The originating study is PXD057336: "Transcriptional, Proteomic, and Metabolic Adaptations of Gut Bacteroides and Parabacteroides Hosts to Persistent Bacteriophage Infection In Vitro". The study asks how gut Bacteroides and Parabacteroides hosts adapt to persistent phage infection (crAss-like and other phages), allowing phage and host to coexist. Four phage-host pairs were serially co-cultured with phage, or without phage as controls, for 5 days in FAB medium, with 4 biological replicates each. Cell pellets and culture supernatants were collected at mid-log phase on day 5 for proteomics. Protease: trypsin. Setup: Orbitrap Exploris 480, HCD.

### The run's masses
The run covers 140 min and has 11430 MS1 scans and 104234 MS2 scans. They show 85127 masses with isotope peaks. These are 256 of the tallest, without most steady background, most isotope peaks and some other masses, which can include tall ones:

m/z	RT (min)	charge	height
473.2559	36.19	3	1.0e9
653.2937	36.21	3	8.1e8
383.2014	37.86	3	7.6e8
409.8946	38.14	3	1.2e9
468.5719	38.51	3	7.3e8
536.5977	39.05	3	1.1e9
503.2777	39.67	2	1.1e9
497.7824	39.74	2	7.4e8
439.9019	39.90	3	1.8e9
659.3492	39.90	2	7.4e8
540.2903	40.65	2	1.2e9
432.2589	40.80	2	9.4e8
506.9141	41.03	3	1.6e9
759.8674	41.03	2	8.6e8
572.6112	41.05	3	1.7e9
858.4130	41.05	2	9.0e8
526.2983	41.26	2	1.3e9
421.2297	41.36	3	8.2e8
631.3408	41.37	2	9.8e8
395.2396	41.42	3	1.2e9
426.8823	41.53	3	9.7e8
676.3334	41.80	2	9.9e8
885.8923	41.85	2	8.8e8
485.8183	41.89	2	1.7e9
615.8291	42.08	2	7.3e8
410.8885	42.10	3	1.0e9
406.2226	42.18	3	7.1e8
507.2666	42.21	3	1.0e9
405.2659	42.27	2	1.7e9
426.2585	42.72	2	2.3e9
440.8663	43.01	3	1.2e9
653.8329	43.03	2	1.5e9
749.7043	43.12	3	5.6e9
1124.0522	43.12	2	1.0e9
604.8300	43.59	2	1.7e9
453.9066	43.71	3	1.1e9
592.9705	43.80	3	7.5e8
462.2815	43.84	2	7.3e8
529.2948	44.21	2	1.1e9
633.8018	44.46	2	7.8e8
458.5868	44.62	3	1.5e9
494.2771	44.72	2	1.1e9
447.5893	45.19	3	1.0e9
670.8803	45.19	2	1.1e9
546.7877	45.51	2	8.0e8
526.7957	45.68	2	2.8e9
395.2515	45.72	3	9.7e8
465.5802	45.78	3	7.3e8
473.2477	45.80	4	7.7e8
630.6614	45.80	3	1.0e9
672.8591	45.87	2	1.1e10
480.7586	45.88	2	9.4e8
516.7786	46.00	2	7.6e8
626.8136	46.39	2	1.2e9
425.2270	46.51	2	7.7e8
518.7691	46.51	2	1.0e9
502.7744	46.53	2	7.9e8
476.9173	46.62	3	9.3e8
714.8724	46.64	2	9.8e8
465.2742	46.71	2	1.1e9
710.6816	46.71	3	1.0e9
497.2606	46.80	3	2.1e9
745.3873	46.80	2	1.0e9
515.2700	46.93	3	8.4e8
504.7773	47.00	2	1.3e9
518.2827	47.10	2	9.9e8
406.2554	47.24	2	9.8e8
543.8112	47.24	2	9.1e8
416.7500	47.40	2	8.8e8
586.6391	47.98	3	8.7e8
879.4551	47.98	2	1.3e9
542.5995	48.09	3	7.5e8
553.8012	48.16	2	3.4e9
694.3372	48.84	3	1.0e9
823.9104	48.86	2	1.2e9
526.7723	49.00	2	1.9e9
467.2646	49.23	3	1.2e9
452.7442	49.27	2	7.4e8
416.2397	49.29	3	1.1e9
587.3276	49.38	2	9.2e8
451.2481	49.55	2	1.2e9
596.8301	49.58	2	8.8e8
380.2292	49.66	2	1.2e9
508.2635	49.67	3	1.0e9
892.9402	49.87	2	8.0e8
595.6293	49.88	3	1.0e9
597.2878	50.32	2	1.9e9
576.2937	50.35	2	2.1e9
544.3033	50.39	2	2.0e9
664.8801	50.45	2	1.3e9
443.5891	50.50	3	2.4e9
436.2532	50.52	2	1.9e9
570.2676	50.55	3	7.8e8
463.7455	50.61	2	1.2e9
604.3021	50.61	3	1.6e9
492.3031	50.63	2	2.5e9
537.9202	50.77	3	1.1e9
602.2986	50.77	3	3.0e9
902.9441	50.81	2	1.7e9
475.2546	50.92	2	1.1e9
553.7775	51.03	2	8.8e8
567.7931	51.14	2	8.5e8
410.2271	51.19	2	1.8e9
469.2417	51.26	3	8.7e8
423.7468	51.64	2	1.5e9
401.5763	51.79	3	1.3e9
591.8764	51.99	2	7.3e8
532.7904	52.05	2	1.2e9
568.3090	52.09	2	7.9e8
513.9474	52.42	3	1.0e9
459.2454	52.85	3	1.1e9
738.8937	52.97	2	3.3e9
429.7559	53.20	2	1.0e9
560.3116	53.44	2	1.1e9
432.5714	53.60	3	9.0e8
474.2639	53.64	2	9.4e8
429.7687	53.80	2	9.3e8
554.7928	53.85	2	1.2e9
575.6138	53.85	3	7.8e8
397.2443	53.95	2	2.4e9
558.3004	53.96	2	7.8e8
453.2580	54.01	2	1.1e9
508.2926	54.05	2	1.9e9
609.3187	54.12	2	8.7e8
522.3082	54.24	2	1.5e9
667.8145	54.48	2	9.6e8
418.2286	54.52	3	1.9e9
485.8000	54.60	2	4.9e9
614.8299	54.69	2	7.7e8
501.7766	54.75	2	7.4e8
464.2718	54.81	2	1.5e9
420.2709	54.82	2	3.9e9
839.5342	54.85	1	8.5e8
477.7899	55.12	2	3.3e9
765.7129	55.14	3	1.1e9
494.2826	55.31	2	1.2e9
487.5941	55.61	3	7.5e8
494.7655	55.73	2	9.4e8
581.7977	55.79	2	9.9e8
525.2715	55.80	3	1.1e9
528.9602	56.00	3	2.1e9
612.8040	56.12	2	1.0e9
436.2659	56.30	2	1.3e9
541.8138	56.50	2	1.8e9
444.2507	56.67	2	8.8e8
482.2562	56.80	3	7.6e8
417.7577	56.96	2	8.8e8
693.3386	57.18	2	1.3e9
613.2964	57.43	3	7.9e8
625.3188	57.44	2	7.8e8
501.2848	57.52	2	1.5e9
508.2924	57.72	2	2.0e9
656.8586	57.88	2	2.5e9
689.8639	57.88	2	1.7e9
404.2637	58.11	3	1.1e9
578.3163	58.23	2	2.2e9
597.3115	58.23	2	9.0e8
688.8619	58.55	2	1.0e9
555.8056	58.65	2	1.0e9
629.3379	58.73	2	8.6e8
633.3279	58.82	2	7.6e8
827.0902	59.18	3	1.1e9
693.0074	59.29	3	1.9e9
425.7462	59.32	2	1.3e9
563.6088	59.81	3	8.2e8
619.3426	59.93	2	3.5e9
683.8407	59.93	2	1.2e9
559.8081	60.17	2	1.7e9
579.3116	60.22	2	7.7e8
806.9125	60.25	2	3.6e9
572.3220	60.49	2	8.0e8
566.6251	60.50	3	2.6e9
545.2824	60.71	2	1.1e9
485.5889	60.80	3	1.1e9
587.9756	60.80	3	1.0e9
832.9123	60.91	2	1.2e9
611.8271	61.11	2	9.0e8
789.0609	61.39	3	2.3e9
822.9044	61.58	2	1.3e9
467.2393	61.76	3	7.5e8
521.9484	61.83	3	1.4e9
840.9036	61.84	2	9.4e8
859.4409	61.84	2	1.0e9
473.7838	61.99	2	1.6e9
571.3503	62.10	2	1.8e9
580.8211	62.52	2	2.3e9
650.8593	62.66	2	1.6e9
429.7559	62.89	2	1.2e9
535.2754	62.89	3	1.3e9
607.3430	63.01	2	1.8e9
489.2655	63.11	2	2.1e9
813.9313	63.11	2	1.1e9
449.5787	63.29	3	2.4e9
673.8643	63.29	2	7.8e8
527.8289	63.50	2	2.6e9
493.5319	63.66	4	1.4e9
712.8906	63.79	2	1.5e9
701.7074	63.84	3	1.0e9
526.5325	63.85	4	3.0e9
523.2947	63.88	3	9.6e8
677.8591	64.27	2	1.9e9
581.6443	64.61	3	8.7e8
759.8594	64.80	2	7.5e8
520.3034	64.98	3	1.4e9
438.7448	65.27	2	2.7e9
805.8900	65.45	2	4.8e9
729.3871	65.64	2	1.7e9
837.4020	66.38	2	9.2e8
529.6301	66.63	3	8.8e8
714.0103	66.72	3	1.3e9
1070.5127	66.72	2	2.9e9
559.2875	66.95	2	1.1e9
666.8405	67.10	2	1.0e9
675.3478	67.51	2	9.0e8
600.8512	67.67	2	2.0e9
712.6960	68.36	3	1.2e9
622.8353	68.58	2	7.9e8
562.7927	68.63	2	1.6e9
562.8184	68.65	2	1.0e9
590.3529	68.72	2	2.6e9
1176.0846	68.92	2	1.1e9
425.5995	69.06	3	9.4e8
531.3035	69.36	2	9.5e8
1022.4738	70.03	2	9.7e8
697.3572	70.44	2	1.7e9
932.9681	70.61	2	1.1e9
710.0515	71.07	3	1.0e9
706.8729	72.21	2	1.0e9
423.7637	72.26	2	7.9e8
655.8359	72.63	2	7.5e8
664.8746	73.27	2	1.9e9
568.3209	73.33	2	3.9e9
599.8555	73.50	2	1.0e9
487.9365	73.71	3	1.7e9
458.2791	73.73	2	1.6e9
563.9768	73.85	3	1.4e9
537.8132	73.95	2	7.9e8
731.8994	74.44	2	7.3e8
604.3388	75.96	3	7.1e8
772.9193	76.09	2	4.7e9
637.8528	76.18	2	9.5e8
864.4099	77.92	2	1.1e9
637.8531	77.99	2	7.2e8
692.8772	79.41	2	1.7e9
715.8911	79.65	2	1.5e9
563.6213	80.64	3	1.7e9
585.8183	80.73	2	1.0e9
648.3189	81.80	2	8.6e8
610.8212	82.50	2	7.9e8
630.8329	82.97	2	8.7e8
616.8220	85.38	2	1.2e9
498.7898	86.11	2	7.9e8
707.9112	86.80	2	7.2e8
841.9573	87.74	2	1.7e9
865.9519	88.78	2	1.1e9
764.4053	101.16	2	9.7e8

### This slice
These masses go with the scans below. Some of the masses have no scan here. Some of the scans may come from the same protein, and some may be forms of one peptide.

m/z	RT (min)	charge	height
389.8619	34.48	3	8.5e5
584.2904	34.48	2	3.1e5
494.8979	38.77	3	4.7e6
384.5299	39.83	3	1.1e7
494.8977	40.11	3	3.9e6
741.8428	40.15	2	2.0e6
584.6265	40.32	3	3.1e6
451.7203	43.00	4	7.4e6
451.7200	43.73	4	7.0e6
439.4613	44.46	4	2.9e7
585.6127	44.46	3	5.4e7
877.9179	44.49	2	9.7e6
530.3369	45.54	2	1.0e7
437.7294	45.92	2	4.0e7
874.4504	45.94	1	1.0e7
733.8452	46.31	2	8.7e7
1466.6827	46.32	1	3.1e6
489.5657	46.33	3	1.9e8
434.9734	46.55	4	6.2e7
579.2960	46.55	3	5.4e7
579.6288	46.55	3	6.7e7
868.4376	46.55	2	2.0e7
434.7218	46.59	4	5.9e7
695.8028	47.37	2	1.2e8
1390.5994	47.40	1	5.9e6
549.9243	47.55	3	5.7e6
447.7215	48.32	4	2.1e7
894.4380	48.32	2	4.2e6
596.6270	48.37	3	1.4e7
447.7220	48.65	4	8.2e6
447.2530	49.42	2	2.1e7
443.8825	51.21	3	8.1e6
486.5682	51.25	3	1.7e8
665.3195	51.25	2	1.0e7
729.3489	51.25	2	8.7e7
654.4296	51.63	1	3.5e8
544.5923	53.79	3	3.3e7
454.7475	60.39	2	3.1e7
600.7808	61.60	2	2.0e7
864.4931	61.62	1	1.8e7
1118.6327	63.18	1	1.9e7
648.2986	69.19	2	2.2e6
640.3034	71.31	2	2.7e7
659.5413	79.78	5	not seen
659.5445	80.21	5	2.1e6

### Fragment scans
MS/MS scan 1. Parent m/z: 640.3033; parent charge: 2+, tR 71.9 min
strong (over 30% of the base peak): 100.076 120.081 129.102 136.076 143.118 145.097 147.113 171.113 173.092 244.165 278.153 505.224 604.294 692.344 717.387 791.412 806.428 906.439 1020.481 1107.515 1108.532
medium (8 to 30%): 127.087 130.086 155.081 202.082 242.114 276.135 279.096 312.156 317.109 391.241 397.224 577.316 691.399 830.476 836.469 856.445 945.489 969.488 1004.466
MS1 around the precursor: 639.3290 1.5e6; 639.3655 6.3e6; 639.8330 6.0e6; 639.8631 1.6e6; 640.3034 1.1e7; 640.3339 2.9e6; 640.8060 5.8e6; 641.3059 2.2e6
Ranked matches:
* ATSNDVDWLMK 0.99
Source protein: Vitamin B12-dependent ribonucleotide reductase (DWX27_15670, A0A3E4KYZ8, Bacteroides intestinalis)
Fragment annotation: 147.113 (y1), 278.153 (y2), 391.241 (y3), 577.316 (y4), 692.344 (y5), 791.412 (y6), 906.439 (y7), 1020.481 (y8), 1107.515 (y9), 173.092 (b2), 129.102 (y1-H2O), 130.086 (y1-NH3), 155.081 (b2-H2O), 242.114 (b3-H2O), 145.097 (a2), 202.082 (internal SN), 317.109 (internal SND)

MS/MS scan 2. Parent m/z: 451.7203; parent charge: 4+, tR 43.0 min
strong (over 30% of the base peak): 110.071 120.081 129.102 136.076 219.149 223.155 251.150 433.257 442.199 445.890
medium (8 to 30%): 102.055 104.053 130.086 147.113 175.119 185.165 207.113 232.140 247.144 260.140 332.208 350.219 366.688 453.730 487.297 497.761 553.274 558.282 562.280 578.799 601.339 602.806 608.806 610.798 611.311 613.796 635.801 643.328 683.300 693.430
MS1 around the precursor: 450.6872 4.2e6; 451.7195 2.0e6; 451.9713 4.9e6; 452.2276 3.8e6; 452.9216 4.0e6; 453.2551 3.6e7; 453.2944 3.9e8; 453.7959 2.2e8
Ranked matches:
* FVTWM(+15.99)EAQGHNPSKR 0.99
Source protein: Vitamin B12-dependent ribonucleotide reductase (DWX27_15670, A0A3E4KYZ8, Bacteroides intestinalis)
Fragment annotation: 175.119 (y1), 487.297 (y4), 601.339 (y5), 497.761 (y9++), 562.280 (y10++), 635.801 (y11++), 247.144 (b2), 453.730 (y8-NH3++), 553.274 (y10-H2O++), 219.149 (a2), 102.055 (Imm-E), 104.053 (Imm-M), 110.071 (Imm-H), 120.081 (Imm-F)

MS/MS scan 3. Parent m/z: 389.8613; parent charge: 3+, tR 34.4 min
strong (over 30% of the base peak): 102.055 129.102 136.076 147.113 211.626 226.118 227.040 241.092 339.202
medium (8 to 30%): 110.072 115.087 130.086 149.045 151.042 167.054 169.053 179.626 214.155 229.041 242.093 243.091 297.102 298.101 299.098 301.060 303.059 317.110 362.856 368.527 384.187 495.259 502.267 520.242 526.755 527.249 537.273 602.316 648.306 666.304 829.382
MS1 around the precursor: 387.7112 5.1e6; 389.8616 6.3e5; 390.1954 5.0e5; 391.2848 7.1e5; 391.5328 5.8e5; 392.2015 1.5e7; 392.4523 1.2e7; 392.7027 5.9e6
Ranked matches:
* PQLYEDM(+15.99)KK 0.99
Source protein: Vitamin B12-dependent ribonucleotide reductase (DWX27_15670, A0A3E4KYZ8, Bacteroides intestinalis)
Fragment annotation: 147.113 (y1), 211.626 (y3++), 537.273 (y4), 666.304 (y5), 829.382 (y6), 226.118 (b2), 339.202 (b3), 502.267 (b4), 129.102 (y1-H2O), 130.086 (y1-NH3), 179.626 (y3-CH4SO++), 520.242 (y4-NH3), 602.316 (y5-CH4SO), 648.306 (y5-H2O), 526.755 (y8-H2O++), 527.249 (y8-NH3++), 368.527 (parent-CH4SO+++), 384.187 (parent-NH3+++), 102.055 (Imm-E), 136.076 (Imm-Y)

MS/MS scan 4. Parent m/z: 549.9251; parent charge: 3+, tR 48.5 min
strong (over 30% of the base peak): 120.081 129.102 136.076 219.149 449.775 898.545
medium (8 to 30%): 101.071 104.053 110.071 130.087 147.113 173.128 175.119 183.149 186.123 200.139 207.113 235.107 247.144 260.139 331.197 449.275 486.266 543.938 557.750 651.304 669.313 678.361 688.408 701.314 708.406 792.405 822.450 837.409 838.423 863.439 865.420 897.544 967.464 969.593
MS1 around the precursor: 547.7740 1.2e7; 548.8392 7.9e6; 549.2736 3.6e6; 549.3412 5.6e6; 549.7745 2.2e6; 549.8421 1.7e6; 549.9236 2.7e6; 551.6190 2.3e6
Against scan 2, the neutral mass is about 156.10 Da lighter. The peaks in common include that scan's b2. Moved by the same mass, divided by the ion's charge: scan 2's y4 to 331.197 (y3 here), y11++ to 557.750 (y10++ here).
Ranked matches:
* FVTWM(+15.99)EAQGHNPSK 0.90
Source protein: Vitamin B12-dependent ribonucleotide reductase (DWX27_15670, A0A3E4KYZ8, Bacteroides intestinalis)
Fragment annotation: 147.113 (y1), 331.197 (y3), 838.423 (y8), 967.464 (y9), 557.750 (y10++), 701.314 (y12++), 247.144 (b2), 129.102 (y1-H2O), 130.087 (y1-NH3), 669.313 (y12-CH4SO++), 219.149 (a2), 101.071 (Imm-Q), 104.053 (Imm-M), 110.071 (Imm-H), 120.081 (Imm-F)

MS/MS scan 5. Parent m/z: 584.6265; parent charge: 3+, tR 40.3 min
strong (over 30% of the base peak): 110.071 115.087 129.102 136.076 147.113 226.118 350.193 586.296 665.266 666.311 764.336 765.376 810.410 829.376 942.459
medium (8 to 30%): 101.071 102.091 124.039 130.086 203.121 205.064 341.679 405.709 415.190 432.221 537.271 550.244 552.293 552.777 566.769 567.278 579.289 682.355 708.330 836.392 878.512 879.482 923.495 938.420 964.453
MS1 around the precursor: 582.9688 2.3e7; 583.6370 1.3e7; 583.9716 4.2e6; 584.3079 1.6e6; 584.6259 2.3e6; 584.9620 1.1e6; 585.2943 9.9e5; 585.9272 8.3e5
Compared with scan 3, this peptide measures about 584.30 Da heavier. The peaks in common include that scan's y1, y4, y5 and y6. Shifted by that mass: that scan's b2 to 810.410 (b7 here), b3 to 923.495 (b8 here).
Ranked matches:
* LREADPQLYEDM(+15.99)KK 0.90
Source protein: Vitamin B12-dependent ribonucleotide reductase (DWX27_15670, A0A3E4KYZ8, Bacteroides intestinalis)
Fragment annotation: 147.113 (y1), 537.271 (y4), 666.311 (y5), 829.376 (y6), 415.190 (y6++), 942.459 (y7), 682.355 (b6), 341.679 (b6++), 810.410 (b7), 405.709 (b7++), 923.495 (b8), 129.102 (y1-H2O), 130.086 (y1-NH3), 765.376 (y6-CH4SO), 226.118 (internal PQ), 101.071 (Imm-Q), 136.076 (Imm-Y)

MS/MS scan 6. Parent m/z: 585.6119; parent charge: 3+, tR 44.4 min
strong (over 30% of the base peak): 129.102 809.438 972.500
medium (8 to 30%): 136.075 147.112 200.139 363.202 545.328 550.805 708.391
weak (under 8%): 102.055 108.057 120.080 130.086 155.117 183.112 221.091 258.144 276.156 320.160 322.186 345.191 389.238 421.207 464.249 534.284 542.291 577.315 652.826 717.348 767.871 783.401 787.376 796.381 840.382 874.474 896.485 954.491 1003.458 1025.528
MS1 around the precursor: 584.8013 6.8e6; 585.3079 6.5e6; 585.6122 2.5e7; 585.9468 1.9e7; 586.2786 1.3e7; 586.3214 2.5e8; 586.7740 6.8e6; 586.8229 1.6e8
Ranked matches:
* YGTEEATEFSEKVHK 0.90
Source protein: Vitamin B12-dependent ribonucleotide reductase (DWX27_15670, A0A3E4KYZ8, Bacteroides intestinalis)
Fragment annotation: 147.112 (y1), 874.474 (y7), 652.826 (y11++), 717.348 (y12++), 767.871 (y13++), 796.381 (y14++), 221.091 (b2), 129.102 (y1-H2O), 130.086 (y1-NH3), 787.376 (y14-H2O++), 102.055 (Imm-E), 120.080 (Imm-F), 136.075 (Imm-Y)
Further peaks fit a co-eluting peptide: AKYTYGVLEK [z=2] - 200.139 (b2), 276.156 (y2), 363.202 (b3), 389.238 (y3), 464.249 (b4), 545.328 (y5), 708.391 (y6), 783.401 (b7), 809.438 (y7), 896.485 (b8), 972.500 (y8), 1025.528 (b9)

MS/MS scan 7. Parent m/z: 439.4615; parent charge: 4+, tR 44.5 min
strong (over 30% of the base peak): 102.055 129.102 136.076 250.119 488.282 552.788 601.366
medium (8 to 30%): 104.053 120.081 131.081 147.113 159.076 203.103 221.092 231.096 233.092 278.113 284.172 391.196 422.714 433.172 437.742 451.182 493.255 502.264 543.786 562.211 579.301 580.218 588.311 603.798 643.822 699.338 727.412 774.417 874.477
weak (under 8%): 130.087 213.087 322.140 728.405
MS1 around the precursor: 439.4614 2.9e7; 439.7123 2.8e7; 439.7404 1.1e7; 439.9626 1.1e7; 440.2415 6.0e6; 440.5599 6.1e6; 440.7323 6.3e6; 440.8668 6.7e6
The same neutral mass as scan 6, in a different charge state and at about the same time. Shared peaks include that scan's b2, y1 and y7.
Ranked matches:
* YGTEEATEFSEKVHK 0.99
Source protein: Vitamin B12-dependent ribonucleotide reductase (DWX27_15670, A0A3E4KYZ8, Bacteroides intestinalis)
Fragment annotation: 147.113 (y1), 284.172 (y2), 727.412 (y6), 874.477 (y7), 437.742 (y7++), 502.264 (y8++), 552.788 (y9++), 588.311 (y10++), 221.092 (b2), 322.140 (b3), 451.182 (b4), 129.102 (y1-H2O), 130.087 (y1-NH3), 493.255 (y8-H2O++), 543.786 (y9-H2O++), 579.301 (y10-H2O++), 643.822 (y11-H2O++), 433.172 (b4-H2O), 562.211 (b5-H2O), 131.081 (internal GT-CO), 159.076 (internal GT), 203.103 (internal TE-CO), 213.087 (internal TE-H2O), 231.096 (internal TE), 102.055 (Imm-E), 120.081 (Imm-F), 136.076 (Imm-Y)

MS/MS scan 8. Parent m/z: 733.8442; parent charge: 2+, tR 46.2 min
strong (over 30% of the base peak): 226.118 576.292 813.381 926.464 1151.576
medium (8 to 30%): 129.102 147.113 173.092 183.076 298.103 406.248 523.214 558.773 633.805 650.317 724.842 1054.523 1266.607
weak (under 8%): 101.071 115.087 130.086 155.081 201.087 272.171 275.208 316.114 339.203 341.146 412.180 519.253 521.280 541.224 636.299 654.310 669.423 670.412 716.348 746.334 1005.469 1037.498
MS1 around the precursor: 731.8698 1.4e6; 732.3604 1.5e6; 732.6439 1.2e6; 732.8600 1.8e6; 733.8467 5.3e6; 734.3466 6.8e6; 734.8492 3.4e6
Ranked matches:
* EADPQLYEDMKK 0.99
Source protein: Vitamin B12-dependent ribonucleotide reductase (DWX27_15670, A0A3E4KYZ8, Bacteroides intestinalis)
Fragment annotation: 147.113 (y1), 275.208 (y2), 406.248 (y3), 521.280 (y4), 650.317 (y5), 813.381 (y6), 926.464 (y7), 1054.523 (y8), 1151.576 (y9), 576.292 (y9++), 1266.607 (y10), 633.805 (y10++), 201.087 (b2), 316.114 (b3), 541.224 (b5), 654.310 (b6), 129.102 (y1-H2O), 130.086 (y1-NH3), 1037.498 (y8-NH3), 519.253 (y8-NH3++), 183.076 (b2-H2O), 298.103 (b3-H2O), 523.214 (b5-H2O), 636.299 (b6-H2O), 173.092 (a2), 724.842 (parent-H2O++), 226.118 (internal PQ), 339.203 (internal PQL), 341.146 (internal DPQ), 412.180 (internal ADPQ), 746.334 (internal PQLYED), 101.071 (Imm-Q)

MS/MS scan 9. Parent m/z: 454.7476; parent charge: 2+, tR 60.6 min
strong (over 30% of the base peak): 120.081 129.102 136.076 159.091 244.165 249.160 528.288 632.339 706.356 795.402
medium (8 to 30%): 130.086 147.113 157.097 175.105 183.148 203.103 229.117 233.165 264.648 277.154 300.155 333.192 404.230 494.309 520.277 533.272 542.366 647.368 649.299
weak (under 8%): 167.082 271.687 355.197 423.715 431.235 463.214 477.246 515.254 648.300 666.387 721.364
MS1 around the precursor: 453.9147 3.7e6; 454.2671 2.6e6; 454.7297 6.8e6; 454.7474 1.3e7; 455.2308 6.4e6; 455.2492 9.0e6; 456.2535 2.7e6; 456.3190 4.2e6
Ranked matches:
* LYVEAWK 0.99
Source protein: Vitamin B12-dependent ribonucleotide reductase (DWX27_15670, A0A3E4KYZ8, Bacteroides intestinalis)
Fragment annotation: 147.113 (y1), 333.192 (y2), 404.230 (y3), 533.272 (y4), 632.339 (y5), 795.402 (y6), 277.154 (b2), 129.102 (y1-H2O), 130.086 (y1-NH3), 249.160 (a2), 229.117 (internal VE), 300.155 (internal VEA), 136.076 (Imm-Y), 159.091 (Imm-W)

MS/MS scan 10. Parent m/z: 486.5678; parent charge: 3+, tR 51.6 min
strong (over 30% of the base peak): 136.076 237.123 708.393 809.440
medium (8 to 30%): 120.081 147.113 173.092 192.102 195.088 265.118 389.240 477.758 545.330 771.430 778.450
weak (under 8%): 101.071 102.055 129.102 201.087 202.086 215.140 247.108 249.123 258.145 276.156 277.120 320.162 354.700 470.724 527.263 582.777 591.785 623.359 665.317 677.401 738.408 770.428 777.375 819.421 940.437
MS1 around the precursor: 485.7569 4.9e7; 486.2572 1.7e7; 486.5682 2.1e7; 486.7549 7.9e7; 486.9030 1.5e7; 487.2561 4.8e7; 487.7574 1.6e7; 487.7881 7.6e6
Ranked matches:
* GAFEIYDTEREK 0.99
Source protein: Vitamin B12-dependent ribonucleotide reductase (DWX27_15670, A0A3E4KYZ8, Bacteroides intestinalis)
Fragment annotation: 147.113 (y1), 276.156 (y2), 777.375 (y6), 940.437 (y7), 470.724 (y7++), 527.263 (y8++), 665.317 (y10++), 591.785 (b10++), 129.102 (y1-H2O), 258.145 (y2-H2O), 582.777 (b10-H2O++), 101.071 (a2), 102.055 (Imm-E), 120.081 (Imm-F), 136.076 (Imm-Y)
Further peaks fit a co-eluting peptide: YTYGVLEK [z=2] - 265.118 (b2), 389.240 (y3), 545.330 (y5), 708.393 (y6), 809.440 (y7)

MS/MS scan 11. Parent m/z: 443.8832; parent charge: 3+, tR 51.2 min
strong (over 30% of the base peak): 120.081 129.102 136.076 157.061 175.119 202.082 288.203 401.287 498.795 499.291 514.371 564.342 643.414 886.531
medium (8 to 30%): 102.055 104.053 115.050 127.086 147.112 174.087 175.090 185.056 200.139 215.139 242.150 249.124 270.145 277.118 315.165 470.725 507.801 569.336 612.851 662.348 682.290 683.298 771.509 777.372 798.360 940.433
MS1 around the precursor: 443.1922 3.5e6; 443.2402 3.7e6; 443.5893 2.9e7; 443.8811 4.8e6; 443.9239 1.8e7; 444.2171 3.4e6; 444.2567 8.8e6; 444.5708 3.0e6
Compared with scan 10, the neutral mass is about 128.05 Da lighter. The peaks in common include that scan's y1, y6, y7 and y7++.
Ranked matches:
* FEIYDTEREK 0.90
Source protein: Vitamin B12-dependent ribonucleotide reductase (DWX27_15670, A0A3E4KYZ8, Bacteroides intestinalis)
Fragment annotation: 147.112 (y1), 662.348 (y5), 777.372 (y6), 940.433 (y7), 470.725 (y7++), 277.118 (b2), 129.102 (y1-H2O), 249.124 (a2), 102.055 (Imm-E), 120.081 (Imm-F), 136.076 (Imm-Y)

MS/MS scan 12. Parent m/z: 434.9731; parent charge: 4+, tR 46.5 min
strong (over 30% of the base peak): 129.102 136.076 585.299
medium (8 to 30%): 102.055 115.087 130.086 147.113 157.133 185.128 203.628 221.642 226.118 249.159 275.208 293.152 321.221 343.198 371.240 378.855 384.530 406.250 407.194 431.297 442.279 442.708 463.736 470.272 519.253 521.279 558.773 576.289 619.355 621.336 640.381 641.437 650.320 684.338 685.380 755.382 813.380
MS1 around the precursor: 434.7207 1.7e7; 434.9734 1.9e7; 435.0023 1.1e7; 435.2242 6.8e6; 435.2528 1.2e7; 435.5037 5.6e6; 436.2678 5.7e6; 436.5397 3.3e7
Ranked matches:
* LREADPQLYEDMKK selected as M+1 0.99
Source protein: Vitamin B12-dependent ribonucleotide reductase (DWX27_15670, A0A3E4KYZ8, Bacteroides intestinalis)
Fragment annotation: 147.113 (y1), 275.208 (y2), 406.250 (y3), 203.628 (y3++), 521.279 (y4), 650.320 (y5), 813.380 (y6), 407.194 (y6++), 463.736 (y7++), 576.289 (y9++), 384.530 (y9+++), 470.272 (b4), 585.299 (b5), 293.152 (b5++), 129.102 (y1-H2O), 130.086 (y1-NH3), 519.253 (y8-NH3++), 371.240 (a3), 442.279 (a4), 226.118 (internal PQ), 102.055 (Imm-E), 136.076 (Imm-Y)

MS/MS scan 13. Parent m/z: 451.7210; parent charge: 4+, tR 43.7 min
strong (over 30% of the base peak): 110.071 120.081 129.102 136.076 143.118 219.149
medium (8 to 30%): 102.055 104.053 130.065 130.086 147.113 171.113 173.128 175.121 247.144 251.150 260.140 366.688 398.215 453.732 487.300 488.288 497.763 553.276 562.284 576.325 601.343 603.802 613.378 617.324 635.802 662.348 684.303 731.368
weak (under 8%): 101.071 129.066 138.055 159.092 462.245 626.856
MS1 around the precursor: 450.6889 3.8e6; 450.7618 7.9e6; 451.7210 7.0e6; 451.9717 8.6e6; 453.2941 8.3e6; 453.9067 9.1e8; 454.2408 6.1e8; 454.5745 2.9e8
The same precursor as scan 2. Recurring here: that scan's b2, y1, y4, y5, y9++, y10++ and y11++.
Ranked matches:
* FVTWM(+15.99)EAQGHNPSKR 0.99
Source protein: Vitamin B12-dependent ribonucleotide reductase (DWX27_15670, A0A3E4KYZ8, Bacteroides intestinalis)
Fragment annotation: 175.121 (y1), 487.300 (y4), 601.343 (y5), 398.215 (y7++), 462.245 (y8++), 497.763 (y9++), 562.284 (y10++), 635.802 (y11++), 247.144 (b2), 453.732 (y8-NH3++), 553.276 (y10-H2O++), 603.802 (y11-CH4SO++), 219.149 (a2), 101.071 (Imm-Q), 102.055 (Imm-E), 104.053 (Imm-M), 110.071 (Imm-H), 120.081 (Imm-F), 159.092 (Imm-W)

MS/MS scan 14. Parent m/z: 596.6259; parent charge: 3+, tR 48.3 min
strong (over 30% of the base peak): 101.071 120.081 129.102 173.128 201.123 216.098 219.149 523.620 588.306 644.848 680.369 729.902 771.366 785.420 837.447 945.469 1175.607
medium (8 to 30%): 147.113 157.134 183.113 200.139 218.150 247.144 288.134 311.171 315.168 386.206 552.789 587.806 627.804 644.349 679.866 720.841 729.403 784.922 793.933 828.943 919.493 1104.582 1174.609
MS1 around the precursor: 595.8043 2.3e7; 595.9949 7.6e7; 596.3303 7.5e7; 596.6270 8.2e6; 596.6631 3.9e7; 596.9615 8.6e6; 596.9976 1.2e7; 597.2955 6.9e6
Compared with scan 4, this peptide measures about 140.10 Da heavier. Shared peaks include scan 4's b2. Moved by the same mass, divided by the ion's charge: scan 4's y10++ to 627.804 (y11++ here), y12++ to 771.366 (y13++ here).
Ranked matches:
* FVTWMEAQGHNPSKR 0.60
Source protein: Vitamin B12-dependent ribonucleotide reductase (DWX27_15670, A0A3E4KYZ8, Bacteroides intestinalis), if the peptide is right
Fragment annotation: 627.804 (y11++), 720.841 (y12++), 771.366 (y13++), 247.144 (b2), 219.149 (a2), 101.071 (Imm-Q), 120.081 (Imm-F)

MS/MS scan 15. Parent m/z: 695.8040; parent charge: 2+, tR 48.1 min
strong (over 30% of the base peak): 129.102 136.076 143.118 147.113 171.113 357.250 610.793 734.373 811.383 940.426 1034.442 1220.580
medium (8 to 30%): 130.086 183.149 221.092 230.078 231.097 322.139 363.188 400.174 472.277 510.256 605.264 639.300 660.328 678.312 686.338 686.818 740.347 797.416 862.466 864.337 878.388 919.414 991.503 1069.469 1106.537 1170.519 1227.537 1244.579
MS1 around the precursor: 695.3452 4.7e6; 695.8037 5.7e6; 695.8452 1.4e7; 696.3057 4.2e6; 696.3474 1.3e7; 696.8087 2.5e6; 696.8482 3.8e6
Against scan 6, this peptide measures about 364.22 Da lighter. The peaks in common include that scan's b2 and y1. Shifted by that mass: that scan's y7 to 510.256 (y4 here).
Ranked matches:
* YGTEEATEFSEK 0.99
Source protein: Vitamin B12-dependent ribonucleotide reductase (DWX27_15670, A0A3E4KYZ8, Bacteroides intestinalis)
Fragment annotation: 147.113 (y1), 363.188 (y3), 510.256 (y4), 639.300 (y5), 740.347 (y6), 811.383 (y7), 940.426 (y8), 1069.469 (y9), 1170.519 (y10), 1227.537 (y11), 221.092 (b2), 322.139 (b3), 129.102 (y1-H2O), 130.086 (y1-NH3), 605.264 (y11-H2O++), 136.076 (Imm-Y)
Further peaks fit a co-eluting peptide: AVNDEKFDDPIK [z=2] - 171.113 (b2), 357.250 (y3), 472.277 (y4), 734.373 (y6), 862.466 (y7), 919.414 (b8), 991.503 (y8), 1034.442 (b9), 1106.537 (y9), 1220.580 (y10), 1244.579 (b11)

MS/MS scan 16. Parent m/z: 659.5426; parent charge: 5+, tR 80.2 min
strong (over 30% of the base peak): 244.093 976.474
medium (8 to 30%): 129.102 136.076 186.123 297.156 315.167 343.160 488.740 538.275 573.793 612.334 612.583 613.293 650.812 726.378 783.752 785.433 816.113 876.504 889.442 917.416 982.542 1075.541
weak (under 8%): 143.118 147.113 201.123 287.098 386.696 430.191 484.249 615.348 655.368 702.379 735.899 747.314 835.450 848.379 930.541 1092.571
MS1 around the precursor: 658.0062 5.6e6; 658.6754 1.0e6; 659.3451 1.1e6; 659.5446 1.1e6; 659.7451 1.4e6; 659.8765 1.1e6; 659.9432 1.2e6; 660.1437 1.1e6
Ranked matches:
* SDKKEEMPPC(+57.02)KPPTVVETRPSVLDADIVR 0.60
Source protein: Vitamin B12-dependent ribonucleotide reductase (DWX27_15670, A0A3E4KYZ8, Bacteroides intestinalis), if the peptide is right
Fragment annotation: 735.899 (y13++), 785.433 (y14++), 982.542 (y18++), 655.368 (y18+++), 783.752 (y21+++), 816.113 (y22+++), 848.379 (b7), 612.334 (y11-NH3++)

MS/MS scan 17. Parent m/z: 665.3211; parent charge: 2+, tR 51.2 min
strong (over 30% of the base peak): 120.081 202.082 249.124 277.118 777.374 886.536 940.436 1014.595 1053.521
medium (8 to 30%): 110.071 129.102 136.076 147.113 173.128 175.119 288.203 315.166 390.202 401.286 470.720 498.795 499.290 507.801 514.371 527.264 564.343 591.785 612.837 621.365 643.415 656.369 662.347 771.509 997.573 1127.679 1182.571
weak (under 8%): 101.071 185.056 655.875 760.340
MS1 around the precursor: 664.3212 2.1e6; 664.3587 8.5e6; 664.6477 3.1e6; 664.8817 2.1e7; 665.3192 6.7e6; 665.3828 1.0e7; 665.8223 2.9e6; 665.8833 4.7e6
Same neutral mass as scan 11, in a different charge state and at about the same time. The peaks in common include that scan's b2, y1, y5, y6, y7 and y7++.
Ranked matches:
* FEIYDTEREK 0.99
Source protein: Vitamin B12-dependent ribonucleotide reductase (DWX27_15670, A0A3E4KYZ8, Bacteroides intestinalis)
Fragment annotation: 147.113 (y1), 662.347 (y5), 777.374 (y6), 940.436 (y7), 470.720 (y7++), 1053.521 (y8), 527.264 (y8++), 1182.571 (y9), 591.785 (y9++), 277.118 (b2), 390.202 (b3), 129.102 (y1-H2O), 760.340 (y6-NH3), 249.124 (a2), 120.081 (Imm-F), 136.076 (Imm-Y)

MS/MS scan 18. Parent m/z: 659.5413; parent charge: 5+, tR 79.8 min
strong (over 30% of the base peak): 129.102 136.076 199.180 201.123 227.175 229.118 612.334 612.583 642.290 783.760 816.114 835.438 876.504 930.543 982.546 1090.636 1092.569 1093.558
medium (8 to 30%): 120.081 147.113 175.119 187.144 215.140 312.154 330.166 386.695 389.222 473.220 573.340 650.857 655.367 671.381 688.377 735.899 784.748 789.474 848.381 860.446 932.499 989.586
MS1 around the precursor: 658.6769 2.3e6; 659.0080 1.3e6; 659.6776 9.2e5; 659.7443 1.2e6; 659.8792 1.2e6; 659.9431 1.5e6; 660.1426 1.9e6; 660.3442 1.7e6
Ranked matches:
* SDKKEEMPPC(+57.02)KPPTVVETRPSVLDADIVR 0.90
Source protein: Vitamin B12-dependent ribonucleotide reductase (DWX27_15670, A0A3E4KYZ8, Bacteroides intestinalis)
Fragment annotation: 175.119 (y1), 573.340 (y5), 671.381 (y12++), 735.899 (y13++), 982.546 (y18++), 655.367 (y18+++), 783.760 (y21+++), 816.114 (y22+++), 848.381 (b7), 473.220 (b8++), 612.334 (y11-NH3++), 312.154 (internal VET-H2O), 330.166 (internal VET)

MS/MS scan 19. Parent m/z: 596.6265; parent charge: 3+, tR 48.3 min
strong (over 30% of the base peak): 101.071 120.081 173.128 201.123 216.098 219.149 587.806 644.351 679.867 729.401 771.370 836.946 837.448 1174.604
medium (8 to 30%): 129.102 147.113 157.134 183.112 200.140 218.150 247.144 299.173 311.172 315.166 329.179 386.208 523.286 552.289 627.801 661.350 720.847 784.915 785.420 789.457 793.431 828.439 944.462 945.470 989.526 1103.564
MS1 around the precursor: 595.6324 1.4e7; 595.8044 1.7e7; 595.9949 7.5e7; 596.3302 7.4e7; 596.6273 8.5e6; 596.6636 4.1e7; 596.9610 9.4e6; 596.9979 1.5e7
Relative to scan 4, this peptide measures about 140.10 Da heavier. The peaks in common include scan 4's b2. Shifted by that mass, divided by the ion's charge: that scan's y10++ to 627.801 (y11++ here), y12++ to 771.370 (y13++ here).
Ranked matches:
* FVTWMEAQGHNPSKR 0.60
Source protein: Vitamin B12-dependent ribonucleotide reductase (DWX27_15670, A0A3E4KYZ8, Bacteroides intestinalis), if the peptide is right
Fragment annotation: 627.801 (y11++), 720.847 (y12++), 771.370 (y13++), 247.144 (b2), 219.149 (a2), 101.071 (Imm-Q), 120.081 (Imm-F)
Further peaks fit a co-eluting peptide: ISQVAIANAEKESQVAK [z=3] - 147.113 (y1), 201.123 (b2), 218.150 (y2), 329.179 (b3), 661.350 (y6), 989.526 (y9), 1103.564 (y10), 1174.604 (y11)

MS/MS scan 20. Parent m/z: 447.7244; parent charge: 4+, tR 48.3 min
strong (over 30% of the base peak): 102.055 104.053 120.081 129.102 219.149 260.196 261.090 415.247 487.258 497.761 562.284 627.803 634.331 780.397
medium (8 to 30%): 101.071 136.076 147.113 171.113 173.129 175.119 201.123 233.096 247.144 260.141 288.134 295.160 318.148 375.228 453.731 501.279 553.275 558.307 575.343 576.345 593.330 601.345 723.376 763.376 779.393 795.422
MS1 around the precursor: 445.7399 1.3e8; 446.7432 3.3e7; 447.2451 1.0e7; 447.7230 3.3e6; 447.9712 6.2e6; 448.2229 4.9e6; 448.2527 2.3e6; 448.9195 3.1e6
Compared with scan 2, the neutral mass is about 15.98 Da lighter. Recurring here: scan 2's b2, y1, y5, y9++ and y10++. Shifted by that mass, divided by the ion's charge: that scan's y11++ to 627.803.
Ranked matches:
* FVTWMEAQGHNPSKR 0.90
Source protein: Vitamin B12-dependent ribonucleotide reductase (DWX27_15670, A0A3E4KYZ8, Bacteroides intestinalis)
Fragment annotation: 175.119 (y1), 601.345 (y5), 795.422 (y7), 497.761 (y9++), 562.284 (y10++), 627.803 (y11++), 247.144 (b2), 453.731 (y8-NH3++), 553.275 (y10-H2O++), 219.149 (a2), 101.071 (Imm-Q), 102.055 (Imm-E), 104.053 (Imm-M), 120.081 (Imm-F)

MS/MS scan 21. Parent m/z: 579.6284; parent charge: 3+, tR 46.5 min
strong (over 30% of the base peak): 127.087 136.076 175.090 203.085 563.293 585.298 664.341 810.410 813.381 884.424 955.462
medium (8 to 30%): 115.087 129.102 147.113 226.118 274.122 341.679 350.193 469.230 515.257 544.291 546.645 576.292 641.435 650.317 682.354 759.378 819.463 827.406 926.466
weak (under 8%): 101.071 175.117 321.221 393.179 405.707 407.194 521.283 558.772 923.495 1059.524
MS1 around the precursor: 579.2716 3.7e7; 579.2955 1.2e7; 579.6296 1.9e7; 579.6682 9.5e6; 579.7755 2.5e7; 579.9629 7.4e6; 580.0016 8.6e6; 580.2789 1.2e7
Ranked matches:
* LREADPQLYEDMKK selected as M+1 0.99
Source protein: Vitamin B12-dependent ribonucleotide reductase (DWX27_15670, A0A3E4KYZ8, Bacteroides intestinalis)
Fragment annotation: 147.113 (y1), 650.317 (y5), 813.381 (y6), 407.194 (y6++), 926.466 (y7), 576.292 (y9++), 585.298 (b5), 682.354 (b6), 341.679 (b6++), 810.410 (b7), 405.707 (b7++), 923.495 (b8), 129.102 (y1-H2O), 127.087 (b2-NH3++), 664.341 (b6-H2O), 101.071 (Imm-Q), 136.076 (Imm-Y)

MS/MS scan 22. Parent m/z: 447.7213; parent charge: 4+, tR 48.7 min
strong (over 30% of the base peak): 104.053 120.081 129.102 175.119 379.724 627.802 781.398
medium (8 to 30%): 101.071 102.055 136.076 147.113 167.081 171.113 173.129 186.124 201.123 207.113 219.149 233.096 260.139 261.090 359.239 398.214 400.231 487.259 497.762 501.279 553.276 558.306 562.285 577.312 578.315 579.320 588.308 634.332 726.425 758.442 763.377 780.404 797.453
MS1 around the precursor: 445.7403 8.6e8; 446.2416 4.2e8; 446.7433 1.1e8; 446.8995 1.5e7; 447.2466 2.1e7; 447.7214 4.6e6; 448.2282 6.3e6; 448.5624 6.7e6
The same precursor as scan 20 and at about the same time. Recurring here: scan 20's y1, y9++, y10++ and y11++.
Ranked matches:
* FVTWMEAQGHNPSKR 0.90
Source protein: Vitamin B12-dependent ribonucleotide reductase (DWX27_15670, A0A3E4KYZ8, Bacteroides intestinalis)
Fragment annotation: 175.119 (y1), 398.214 (y7++), 497.762 (y9++), 562.285 (y10++), 627.802 (y11++), 553.276 (y10-H2O++), 219.149 (a2), 101.071 (Imm-Q), 102.055 (Imm-E), 104.053 (Imm-M), 120.081 (Imm-F)

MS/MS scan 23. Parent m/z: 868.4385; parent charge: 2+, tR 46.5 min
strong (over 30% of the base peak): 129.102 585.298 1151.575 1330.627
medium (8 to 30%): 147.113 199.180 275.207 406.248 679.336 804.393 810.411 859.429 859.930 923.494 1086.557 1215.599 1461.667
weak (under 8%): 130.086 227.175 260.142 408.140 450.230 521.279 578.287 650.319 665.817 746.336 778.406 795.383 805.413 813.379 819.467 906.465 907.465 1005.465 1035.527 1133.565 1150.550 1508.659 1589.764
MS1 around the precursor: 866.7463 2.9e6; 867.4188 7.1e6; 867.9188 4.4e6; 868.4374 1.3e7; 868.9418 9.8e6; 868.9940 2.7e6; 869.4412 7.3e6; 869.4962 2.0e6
Compared with scan 5, this peptide measures about 16.00 Da lighter. Recurring here: that scan's b7, b8 and y1. Shifted by that mass: that scan's y4 to 521.279, y5 to 650.319, y6 to 813.379.
Ranked matches:
* LREADPQLYEDMKK 0.99
Source protein: Vitamin B12-dependent ribonucleotide reductase (DWX27_15670, A0A3E4KYZ8, Bacteroides intestinalis)
Fragment annotation: 147.113 (y1), 275.207 (y2), 406.248 (y3), 521.279 (y4), 650.319 (y5), 813.379 (y6), 1151.575 (y9), 585.298 (b5), 810.411 (b7), 923.494 (b8), 1086.557 (b9), 1215.599 (b10), 1330.627 (b11), 665.817 (b11++), 1461.667 (b12), 1589.764 (b13), 795.383 (b13++), 129.102 (y1-H2O), 130.086 (y1-NH3), 1133.565 (y9-H2O), 906.465 (b8-NH3), 859.429 (parent-H2O++), 859.930 (parent-NH3++), 260.142 (internal MK), 408.140 (internal YED), 746.336 (internal PQLYED)

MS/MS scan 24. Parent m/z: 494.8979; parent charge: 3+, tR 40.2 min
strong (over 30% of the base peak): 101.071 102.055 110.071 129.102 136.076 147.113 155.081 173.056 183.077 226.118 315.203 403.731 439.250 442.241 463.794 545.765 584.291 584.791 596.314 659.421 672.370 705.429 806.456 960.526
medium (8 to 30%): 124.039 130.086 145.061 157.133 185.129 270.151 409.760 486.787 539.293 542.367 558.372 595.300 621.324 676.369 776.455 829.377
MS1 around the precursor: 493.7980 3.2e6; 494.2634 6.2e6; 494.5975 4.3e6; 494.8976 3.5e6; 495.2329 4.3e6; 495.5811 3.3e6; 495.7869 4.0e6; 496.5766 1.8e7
Relative to scan 8, the neutral mass is about 16.00 Da heavier. The peaks in common include scan 8's y1. Moved by the same mass, divided by the ion's charge: scan 8's y6 to 829.377, y9++ to 584.291.
Ranked matches:
* EADPQLYEDM(+15.99)KK 0.90
Source protein: Vitamin B12-dependent ribonucleotide reductase (DWX27_15670, A0A3E4KYZ8, Bacteroides intestinalis)
Fragment annotation: 147.113 (y1), 829.377 (y6), 584.291 (y9++), 129.102 (y1-H2O), 130.086 (y1-NH3), 183.077 (b2-H2O), 102.055 (a1), 101.071 (Imm-Q), 136.076 (Imm-Y), 584.791 (y9++ M+1)

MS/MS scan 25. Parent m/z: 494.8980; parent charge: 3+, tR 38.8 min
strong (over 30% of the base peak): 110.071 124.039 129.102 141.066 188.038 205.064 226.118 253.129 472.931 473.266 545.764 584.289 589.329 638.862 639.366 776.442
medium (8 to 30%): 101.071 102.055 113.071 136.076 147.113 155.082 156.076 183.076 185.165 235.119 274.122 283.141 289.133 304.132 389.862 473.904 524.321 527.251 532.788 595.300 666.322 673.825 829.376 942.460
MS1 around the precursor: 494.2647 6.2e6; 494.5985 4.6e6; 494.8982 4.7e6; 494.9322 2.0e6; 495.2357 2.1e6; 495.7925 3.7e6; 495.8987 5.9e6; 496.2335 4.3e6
Same precursor as scan 24. Recurring here: that scan's y1, y6 and y9++.
Ranked matches:
* EADPQLYEDM(+15.99)KK 0.90
Source protein: Vitamin B12-dependent ribonucleotide reductase (DWX27_15670, A0A3E4KYZ8, Bacteroides intestinalis)
Fragment annotation: 147.113 (y1), 829.376 (y6), 942.460 (y7), 584.289 (y9++), 389.862 (y9+++), 129.102 (y1-H2O), 527.251 (y8-NH3++), 183.076 (b2-H2O), 102.055 (a1), 101.071 (Imm-Q), 136.076 (Imm-Y)

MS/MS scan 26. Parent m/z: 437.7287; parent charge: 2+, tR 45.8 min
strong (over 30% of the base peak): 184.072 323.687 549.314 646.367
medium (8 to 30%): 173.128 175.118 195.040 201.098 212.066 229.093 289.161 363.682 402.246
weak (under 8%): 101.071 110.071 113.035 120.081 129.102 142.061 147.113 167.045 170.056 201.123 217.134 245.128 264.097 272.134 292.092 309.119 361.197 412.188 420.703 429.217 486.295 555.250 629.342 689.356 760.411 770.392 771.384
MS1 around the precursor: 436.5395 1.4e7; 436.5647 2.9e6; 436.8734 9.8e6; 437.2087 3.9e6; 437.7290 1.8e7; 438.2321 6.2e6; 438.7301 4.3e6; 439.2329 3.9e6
Ranked matches:
* NNPFINR 0.99
Source protein: Vitamin B12-dependent ribonucleotide reductase (DWX27_15670, A0A3E4KYZ8, Bacteroides intestinalis)
Fragment annotation: 175.118 (y1), 289.161 (y2), 402.246 (y3), 549.314 (y4), 646.367 (y5), 323.687 (y5++), 760.411 (y6), 229.093 (b2), 272.134 (y2-NH3), 629.342 (y5-NH3), 212.066 (b2-NH3), 309.119 (b3-NH3), 201.098 (a2), 429.217 (parent-NH3++), 217.134 (internal PF-CO), 245.128 (internal PF), 120.081 (Imm-F)

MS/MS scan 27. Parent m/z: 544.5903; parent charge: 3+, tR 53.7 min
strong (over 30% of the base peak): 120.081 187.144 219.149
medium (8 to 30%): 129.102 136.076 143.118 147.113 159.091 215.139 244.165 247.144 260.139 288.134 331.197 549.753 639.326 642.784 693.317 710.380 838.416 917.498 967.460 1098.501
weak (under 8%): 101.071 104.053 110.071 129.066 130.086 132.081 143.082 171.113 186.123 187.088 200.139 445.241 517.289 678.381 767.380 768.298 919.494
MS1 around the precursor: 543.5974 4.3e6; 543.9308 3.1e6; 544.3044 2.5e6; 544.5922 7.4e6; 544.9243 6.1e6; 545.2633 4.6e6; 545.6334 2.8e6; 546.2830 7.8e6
Compared with scan 4, this peptide measures about 16.00 Da lighter. Shared peaks include that scan's b2, y1, y3, y8 and y9. Moved by the same mass, divided by the ion's charge: scan 4's y10++ to 549.753, y12++ to 693.317.
Ranked matches:
* FVTWMEAQGHNPSK 0.99
Source protein: Vitamin B12-dependent ribonucleotide reductase (DWX27_15670, A0A3E4KYZ8, Bacteroides intestinalis)
Fragment annotation: 147.113 (y1), 331.197 (y3), 445.241 (y4), 639.326 (y6), 767.380 (y7), 838.416 (y8), 967.460 (y9), 1098.501 (y10), 549.753 (y10++), 693.317 (y12++), 247.144 (b2), 129.102 (y1-H2O), 130.086 (y1-NH3), 219.149 (a2), 260.139 (internal TW-CO), 288.134 (internal TW), 101.071 (Imm-Q), 104.053 (Imm-M), 110.071 (Imm-H), 120.081 (Imm-F), 159.091 (Imm-W)

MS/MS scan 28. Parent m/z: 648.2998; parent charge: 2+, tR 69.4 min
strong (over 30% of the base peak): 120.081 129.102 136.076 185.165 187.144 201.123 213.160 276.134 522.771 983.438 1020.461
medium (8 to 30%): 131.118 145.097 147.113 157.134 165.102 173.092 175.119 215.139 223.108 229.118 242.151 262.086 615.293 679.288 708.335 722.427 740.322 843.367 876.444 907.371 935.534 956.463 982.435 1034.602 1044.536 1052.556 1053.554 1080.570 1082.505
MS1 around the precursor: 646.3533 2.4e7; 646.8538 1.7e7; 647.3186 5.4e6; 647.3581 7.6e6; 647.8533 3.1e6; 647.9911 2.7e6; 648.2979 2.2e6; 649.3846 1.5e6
Compared with scan 1, the neutral mass is about 15.99 Da heavier. Shared peaks include scan 1's b2 and y1. Moved by the same mass: scan 1's y5 to 708.335.
Ranked matches:
* ATSNDVDWLM(+15.99)K 0.80
* FQLNNPM(+15.99)MER 0.05
More than one sequence is compatible with the scan.
Source protein: Vitamin B12-dependent ribonucleotide reductase (DWX27_15670, A0A3E4KYZ8, Bacteroides intestinalis), if the peptide is right
Fragment annotation (first sequence): 147.113 (y1), 708.335 (y5), 173.092 (b2), 129.102 (y1-H2O), 145.097 (a2)

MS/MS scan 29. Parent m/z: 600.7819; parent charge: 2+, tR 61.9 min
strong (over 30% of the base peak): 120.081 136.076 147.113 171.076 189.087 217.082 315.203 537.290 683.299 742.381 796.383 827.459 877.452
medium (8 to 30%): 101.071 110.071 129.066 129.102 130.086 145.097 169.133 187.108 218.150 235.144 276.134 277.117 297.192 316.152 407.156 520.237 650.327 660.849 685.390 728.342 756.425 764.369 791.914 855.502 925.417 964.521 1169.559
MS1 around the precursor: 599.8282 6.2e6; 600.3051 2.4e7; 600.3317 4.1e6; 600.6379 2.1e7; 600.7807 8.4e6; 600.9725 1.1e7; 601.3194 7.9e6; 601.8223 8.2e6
Ranked matches:
* GAFEIYDTER 0.99
Source protein: Vitamin B12-dependent ribonucleotide reductase (DWX27_15670, A0A3E4KYZ8, Bacteroides intestinalis)
Fragment annotation: 520.237 (y4), 683.299 (y5), 796.383 (y6), 129.066 (b2), 276.134 (b3), 101.071 (a2), 120.081 (Imm-F), 136.076 (Imm-Y)
Further peaks fit a co-eluting peptide: TDVYENLHAAGVVDPAK [z=3] - 147.113 (y1), 217.082 (b2), 218.150 (y2), 315.203 (y3), 316.152 (b3), 685.390 (y7), 756.425 (y8), 827.459 (y9), 964.521 (y10)

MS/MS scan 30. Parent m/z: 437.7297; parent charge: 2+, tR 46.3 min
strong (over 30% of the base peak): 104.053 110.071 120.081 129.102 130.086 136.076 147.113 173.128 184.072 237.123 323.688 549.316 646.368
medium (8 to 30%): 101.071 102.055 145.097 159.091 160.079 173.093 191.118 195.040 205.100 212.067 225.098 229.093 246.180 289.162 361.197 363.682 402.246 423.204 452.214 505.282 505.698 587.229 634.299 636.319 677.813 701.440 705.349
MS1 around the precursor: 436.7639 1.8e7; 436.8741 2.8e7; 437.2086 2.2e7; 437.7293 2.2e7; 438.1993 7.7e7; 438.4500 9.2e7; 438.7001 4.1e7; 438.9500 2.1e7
The same precursor as scan 26 and at about the same time. The peaks in common include that scan's b2, y2, y3, y4, y5 and y5++.
Ranked matches:
* NNPFINR 0.95
Source protein: Vitamin B12-dependent ribonucleotide reductase (DWX27_15670, A0A3E4KYZ8, Bacteroides intestinalis)
Fragment annotation: 289.162 (y2), 402.246 (y3), 549.316 (y4), 646.368 (y5), 323.688 (y5++), 229.093 (b2), 212.067 (b2-NH3), 120.081 (Imm-F)

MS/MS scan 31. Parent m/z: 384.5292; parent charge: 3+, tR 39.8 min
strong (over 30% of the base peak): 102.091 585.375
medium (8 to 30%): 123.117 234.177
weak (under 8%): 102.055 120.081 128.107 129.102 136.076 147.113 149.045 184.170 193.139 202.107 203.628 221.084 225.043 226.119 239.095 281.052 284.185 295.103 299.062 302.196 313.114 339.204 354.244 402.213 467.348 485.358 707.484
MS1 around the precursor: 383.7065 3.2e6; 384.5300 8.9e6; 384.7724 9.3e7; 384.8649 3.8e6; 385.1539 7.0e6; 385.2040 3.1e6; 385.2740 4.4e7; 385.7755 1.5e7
Ranked matches:
* PQLYEDMKK 0.30
Source protein: Vitamin B12-dependent ribonucleotide reductase (DWX27_15670, A0A3E4KYZ8, Bacteroides intestinalis), if the peptide is right
Fragment annotation: 147.113 (y1), 203.628 (y3++), 226.119 (b2), 339.204 (b3), 129.102 (y1-H2O), 102.055 (Imm-E), 136.076 (Imm-Y)

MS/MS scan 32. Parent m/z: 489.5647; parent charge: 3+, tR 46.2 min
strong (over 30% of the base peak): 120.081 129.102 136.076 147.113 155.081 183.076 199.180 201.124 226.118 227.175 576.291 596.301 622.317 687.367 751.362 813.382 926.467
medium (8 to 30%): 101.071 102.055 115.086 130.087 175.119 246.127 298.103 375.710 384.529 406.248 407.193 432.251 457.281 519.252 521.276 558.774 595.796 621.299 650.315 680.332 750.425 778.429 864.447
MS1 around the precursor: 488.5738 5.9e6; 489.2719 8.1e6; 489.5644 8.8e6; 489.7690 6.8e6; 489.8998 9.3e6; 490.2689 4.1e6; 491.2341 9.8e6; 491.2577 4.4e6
Same neutral mass as scan 8, in a different charge state and at about the same time. Recurring here: scan 8's y1, y3, y4, y5, y6, y7 and y9++.
Ranked matches:
* EADPQLYEDMKK 0.99
Source protein: Vitamin B12-dependent ribonucleotide reductase (DWX27_15670, A0A3E4KYZ8, Bacteroides intestinalis)
Fragment annotation: 147.113 (y1), 406.248 (y3), 521.276 (y4), 650.315 (y5), 813.382 (y6), 407.193 (y6++), 926.467 (y7), 576.291 (y9++), 384.529 (y9+++), 129.102 (y1-H2O), 130.087 (y1-NH3), 519.252 (y8-NH3++), 183.076 (b2-H2O), 298.103 (b3-H2O), 102.055 (a1), 101.071 (Imm-Q), 136.076 (Imm-Y)

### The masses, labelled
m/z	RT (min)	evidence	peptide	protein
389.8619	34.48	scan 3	PQLYEDM(+15.99)KK	Vitamin B12-dependent ribonucleotide reductase (A0A3E4KYZ8)
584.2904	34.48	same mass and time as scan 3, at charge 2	PQLYEDM(+15.99)KK	Vitamin B12-dependent ribonucleotide reductase (A0A3E4KYZ8)
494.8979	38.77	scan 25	EADPQLYEDM(+15.99)KK	Vitamin B12-dependent ribonucleotide reductase (A0A3E4KYZ8)
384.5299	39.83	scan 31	PQLYEDMKK (only a guess)	Vitamin B12-dependent ribonucleotide reductase (A0A3E4KYZ8), if the peptide is right
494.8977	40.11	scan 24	EADPQLYEDM(+15.99)KK	Vitamin B12-dependent ribonucleotide reductase (A0A3E4KYZ8)
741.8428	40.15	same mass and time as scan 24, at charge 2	EADPQLYEDM(+15.99)KK	Vitamin B12-dependent ribonucleotide reductase (A0A3E4KYZ8)
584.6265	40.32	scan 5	LREADPQLYEDM(+15.99)KK	Vitamin B12-dependent ribonucleotide reductase (A0A3E4KYZ8)
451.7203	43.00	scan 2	FVTWM(+15.99)EAQGHNPSKR	Vitamin B12-dependent ribonucleotide reductase (A0A3E4KYZ8)
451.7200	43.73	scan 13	FVTWM(+15.99)EAQGHNPSKR	Vitamin B12-dependent ribonucleotide reductase (A0A3E4KYZ8)
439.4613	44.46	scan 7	YGTEEATEFSEKVHK	Vitamin B12-dependent ribonucleotide reductase (A0A3E4KYZ8)
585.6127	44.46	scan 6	YGTEEATEFSEKVHK	Vitamin B12-dependent ribonucleotide reductase (A0A3E4KYZ8)
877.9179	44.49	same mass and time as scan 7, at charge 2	YGTEEATEFSEKVHK	Vitamin B12-dependent ribonucleotide reductase (A0A3E4KYZ8)
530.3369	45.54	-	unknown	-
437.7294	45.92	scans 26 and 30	NNPFINR	Vitamin B12-dependent ribonucleotide reductase (A0A3E4KYZ8)
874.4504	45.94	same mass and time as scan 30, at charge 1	NNPFINR	Vitamin B12-dependent ribonucleotide reductase (A0A3E4KYZ8)
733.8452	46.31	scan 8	EADPQLYEDMKK	Vitamin B12-dependent ribonucleotide reductase (A0A3E4KYZ8)
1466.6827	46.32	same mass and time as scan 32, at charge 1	EADPQLYEDMKK	Vitamin B12-dependent ribonucleotide reductase (A0A3E4KYZ8)
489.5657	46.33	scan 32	EADPQLYEDMKK	Vitamin B12-dependent ribonucleotide reductase (A0A3E4KYZ8)
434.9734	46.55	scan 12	LREADPQLYEDMKK selected as M+1	Vitamin B12-dependent ribonucleotide reductase (A0A3E4KYZ8)
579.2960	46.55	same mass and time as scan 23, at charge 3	LREADPQLYEDMKK	Vitamin B12-dependent ribonucleotide reductase (A0A3E4KYZ8)
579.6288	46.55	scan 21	LREADPQLYEDMKK selected as M+1	Vitamin B12-dependent ribonucleotide reductase (A0A3E4KYZ8)
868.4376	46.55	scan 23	LREADPQLYEDMKK	Vitamin B12-dependent ribonucleotide reductase (A0A3E4KYZ8)
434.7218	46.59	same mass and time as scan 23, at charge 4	LREADPQLYEDMKK	Vitamin B12-dependent ribonucleotide reductase (A0A3E4KYZ8)
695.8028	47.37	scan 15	YGTEEATEFSEK	Vitamin B12-dependent ribonucleotide reductase (A0A3E4KYZ8)
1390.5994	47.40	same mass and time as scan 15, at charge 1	YGTEEATEFSEK	Vitamin B12-dependent ribonucleotide reductase (A0A3E4KYZ8)
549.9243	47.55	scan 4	FVTWM(+15.99)EAQGHNPSK	Vitamin B12-dependent ribonucleotide reductase (A0A3E4KYZ8)
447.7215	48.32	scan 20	FVTWMEAQGHNPSKR	Vitamin B12-dependent ribonucleotide reductase (A0A3E4KYZ8)
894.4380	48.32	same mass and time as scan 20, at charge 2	FVTWMEAQGHNPSKR	Vitamin B12-dependent ribonucleotide reductase (A0A3E4KYZ8)
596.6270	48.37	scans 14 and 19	FVTWMEAQGHNPSKR (uncertain)	Vitamin B12-dependent ribonucleotide reductase (A0A3E4KYZ8), if the peptide is right
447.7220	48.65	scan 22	FVTWMEAQGHNPSKR	Vitamin B12-dependent ribonucleotide reductase (A0A3E4KYZ8)
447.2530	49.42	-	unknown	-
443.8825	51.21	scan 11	FEIYDTEREK	Vitamin B12-dependent ribonucleotide reductase (A0A3E4KYZ8)
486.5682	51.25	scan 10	GAFEIYDTEREK	Vitamin B12-dependent ribonucleotide reductase (A0A3E4KYZ8)
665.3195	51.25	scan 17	FEIYDTEREK	Vitamin B12-dependent ribonucleotide reductase (A0A3E4KYZ8)
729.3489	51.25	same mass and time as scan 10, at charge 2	GAFEIYDTEREK	Vitamin B12-dependent ribonucleotide reductase (A0A3E4KYZ8)
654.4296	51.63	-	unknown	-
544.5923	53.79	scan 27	FVTWMEAQGHNPSK	Vitamin B12-dependent ribonucleotide reductase (A0A3E4KYZ8)
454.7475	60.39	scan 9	LYVEAWK	Vitamin B12-dependent ribonucleotide reductase (A0A3E4KYZ8)
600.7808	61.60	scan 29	GAFEIYDTER	Vitamin B12-dependent ribonucleotide reductase (A0A3E4KYZ8)
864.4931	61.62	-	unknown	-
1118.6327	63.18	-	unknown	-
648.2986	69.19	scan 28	ATSNDVDWLM(+15.99)K (uncertain)	Vitamin B12-dependent ribonucleotide reductase (A0A3E4KYZ8), if the peptide is right
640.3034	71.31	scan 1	ATSNDVDWLMK	Vitamin B12-dependent ribonucleotide reductase (A0A3E4KYZ8)
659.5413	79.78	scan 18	SDKKEEMPPC(+57.02)KPPTVVETRPSVLDADIVR	Vitamin B12-dependent ribonucleotide reductase (A0A3E4KYZ8)
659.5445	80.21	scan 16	SDKKEEMPPC(+57.02)KPPTVVETRPSVLDADIVR (uncertain)	Vitamin B12-dependent ribonucleotide reductase (A0A3E4KYZ8), if the peptide is right

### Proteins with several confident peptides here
- Scans 1, 2, 3, 4, 5, 6, 7, 8, 9, 10, 11, 12, 13, 15, 17, 18, 20, 21, 22, 23, 24, 25, 26, 27, 29, 30 and 32: 14 peptides of Vitamin B12-dependent ribonucleotide reductase (DWX27_15670, A0A3E4KYZ8, Bacteroides intestinalis). These scans cover residues 412-426, 444-476, 546-560, 578-588, 621-627 and 650-678 of its 845 residues. Scans 14, 16, 19, 28 and 31 may belong here too.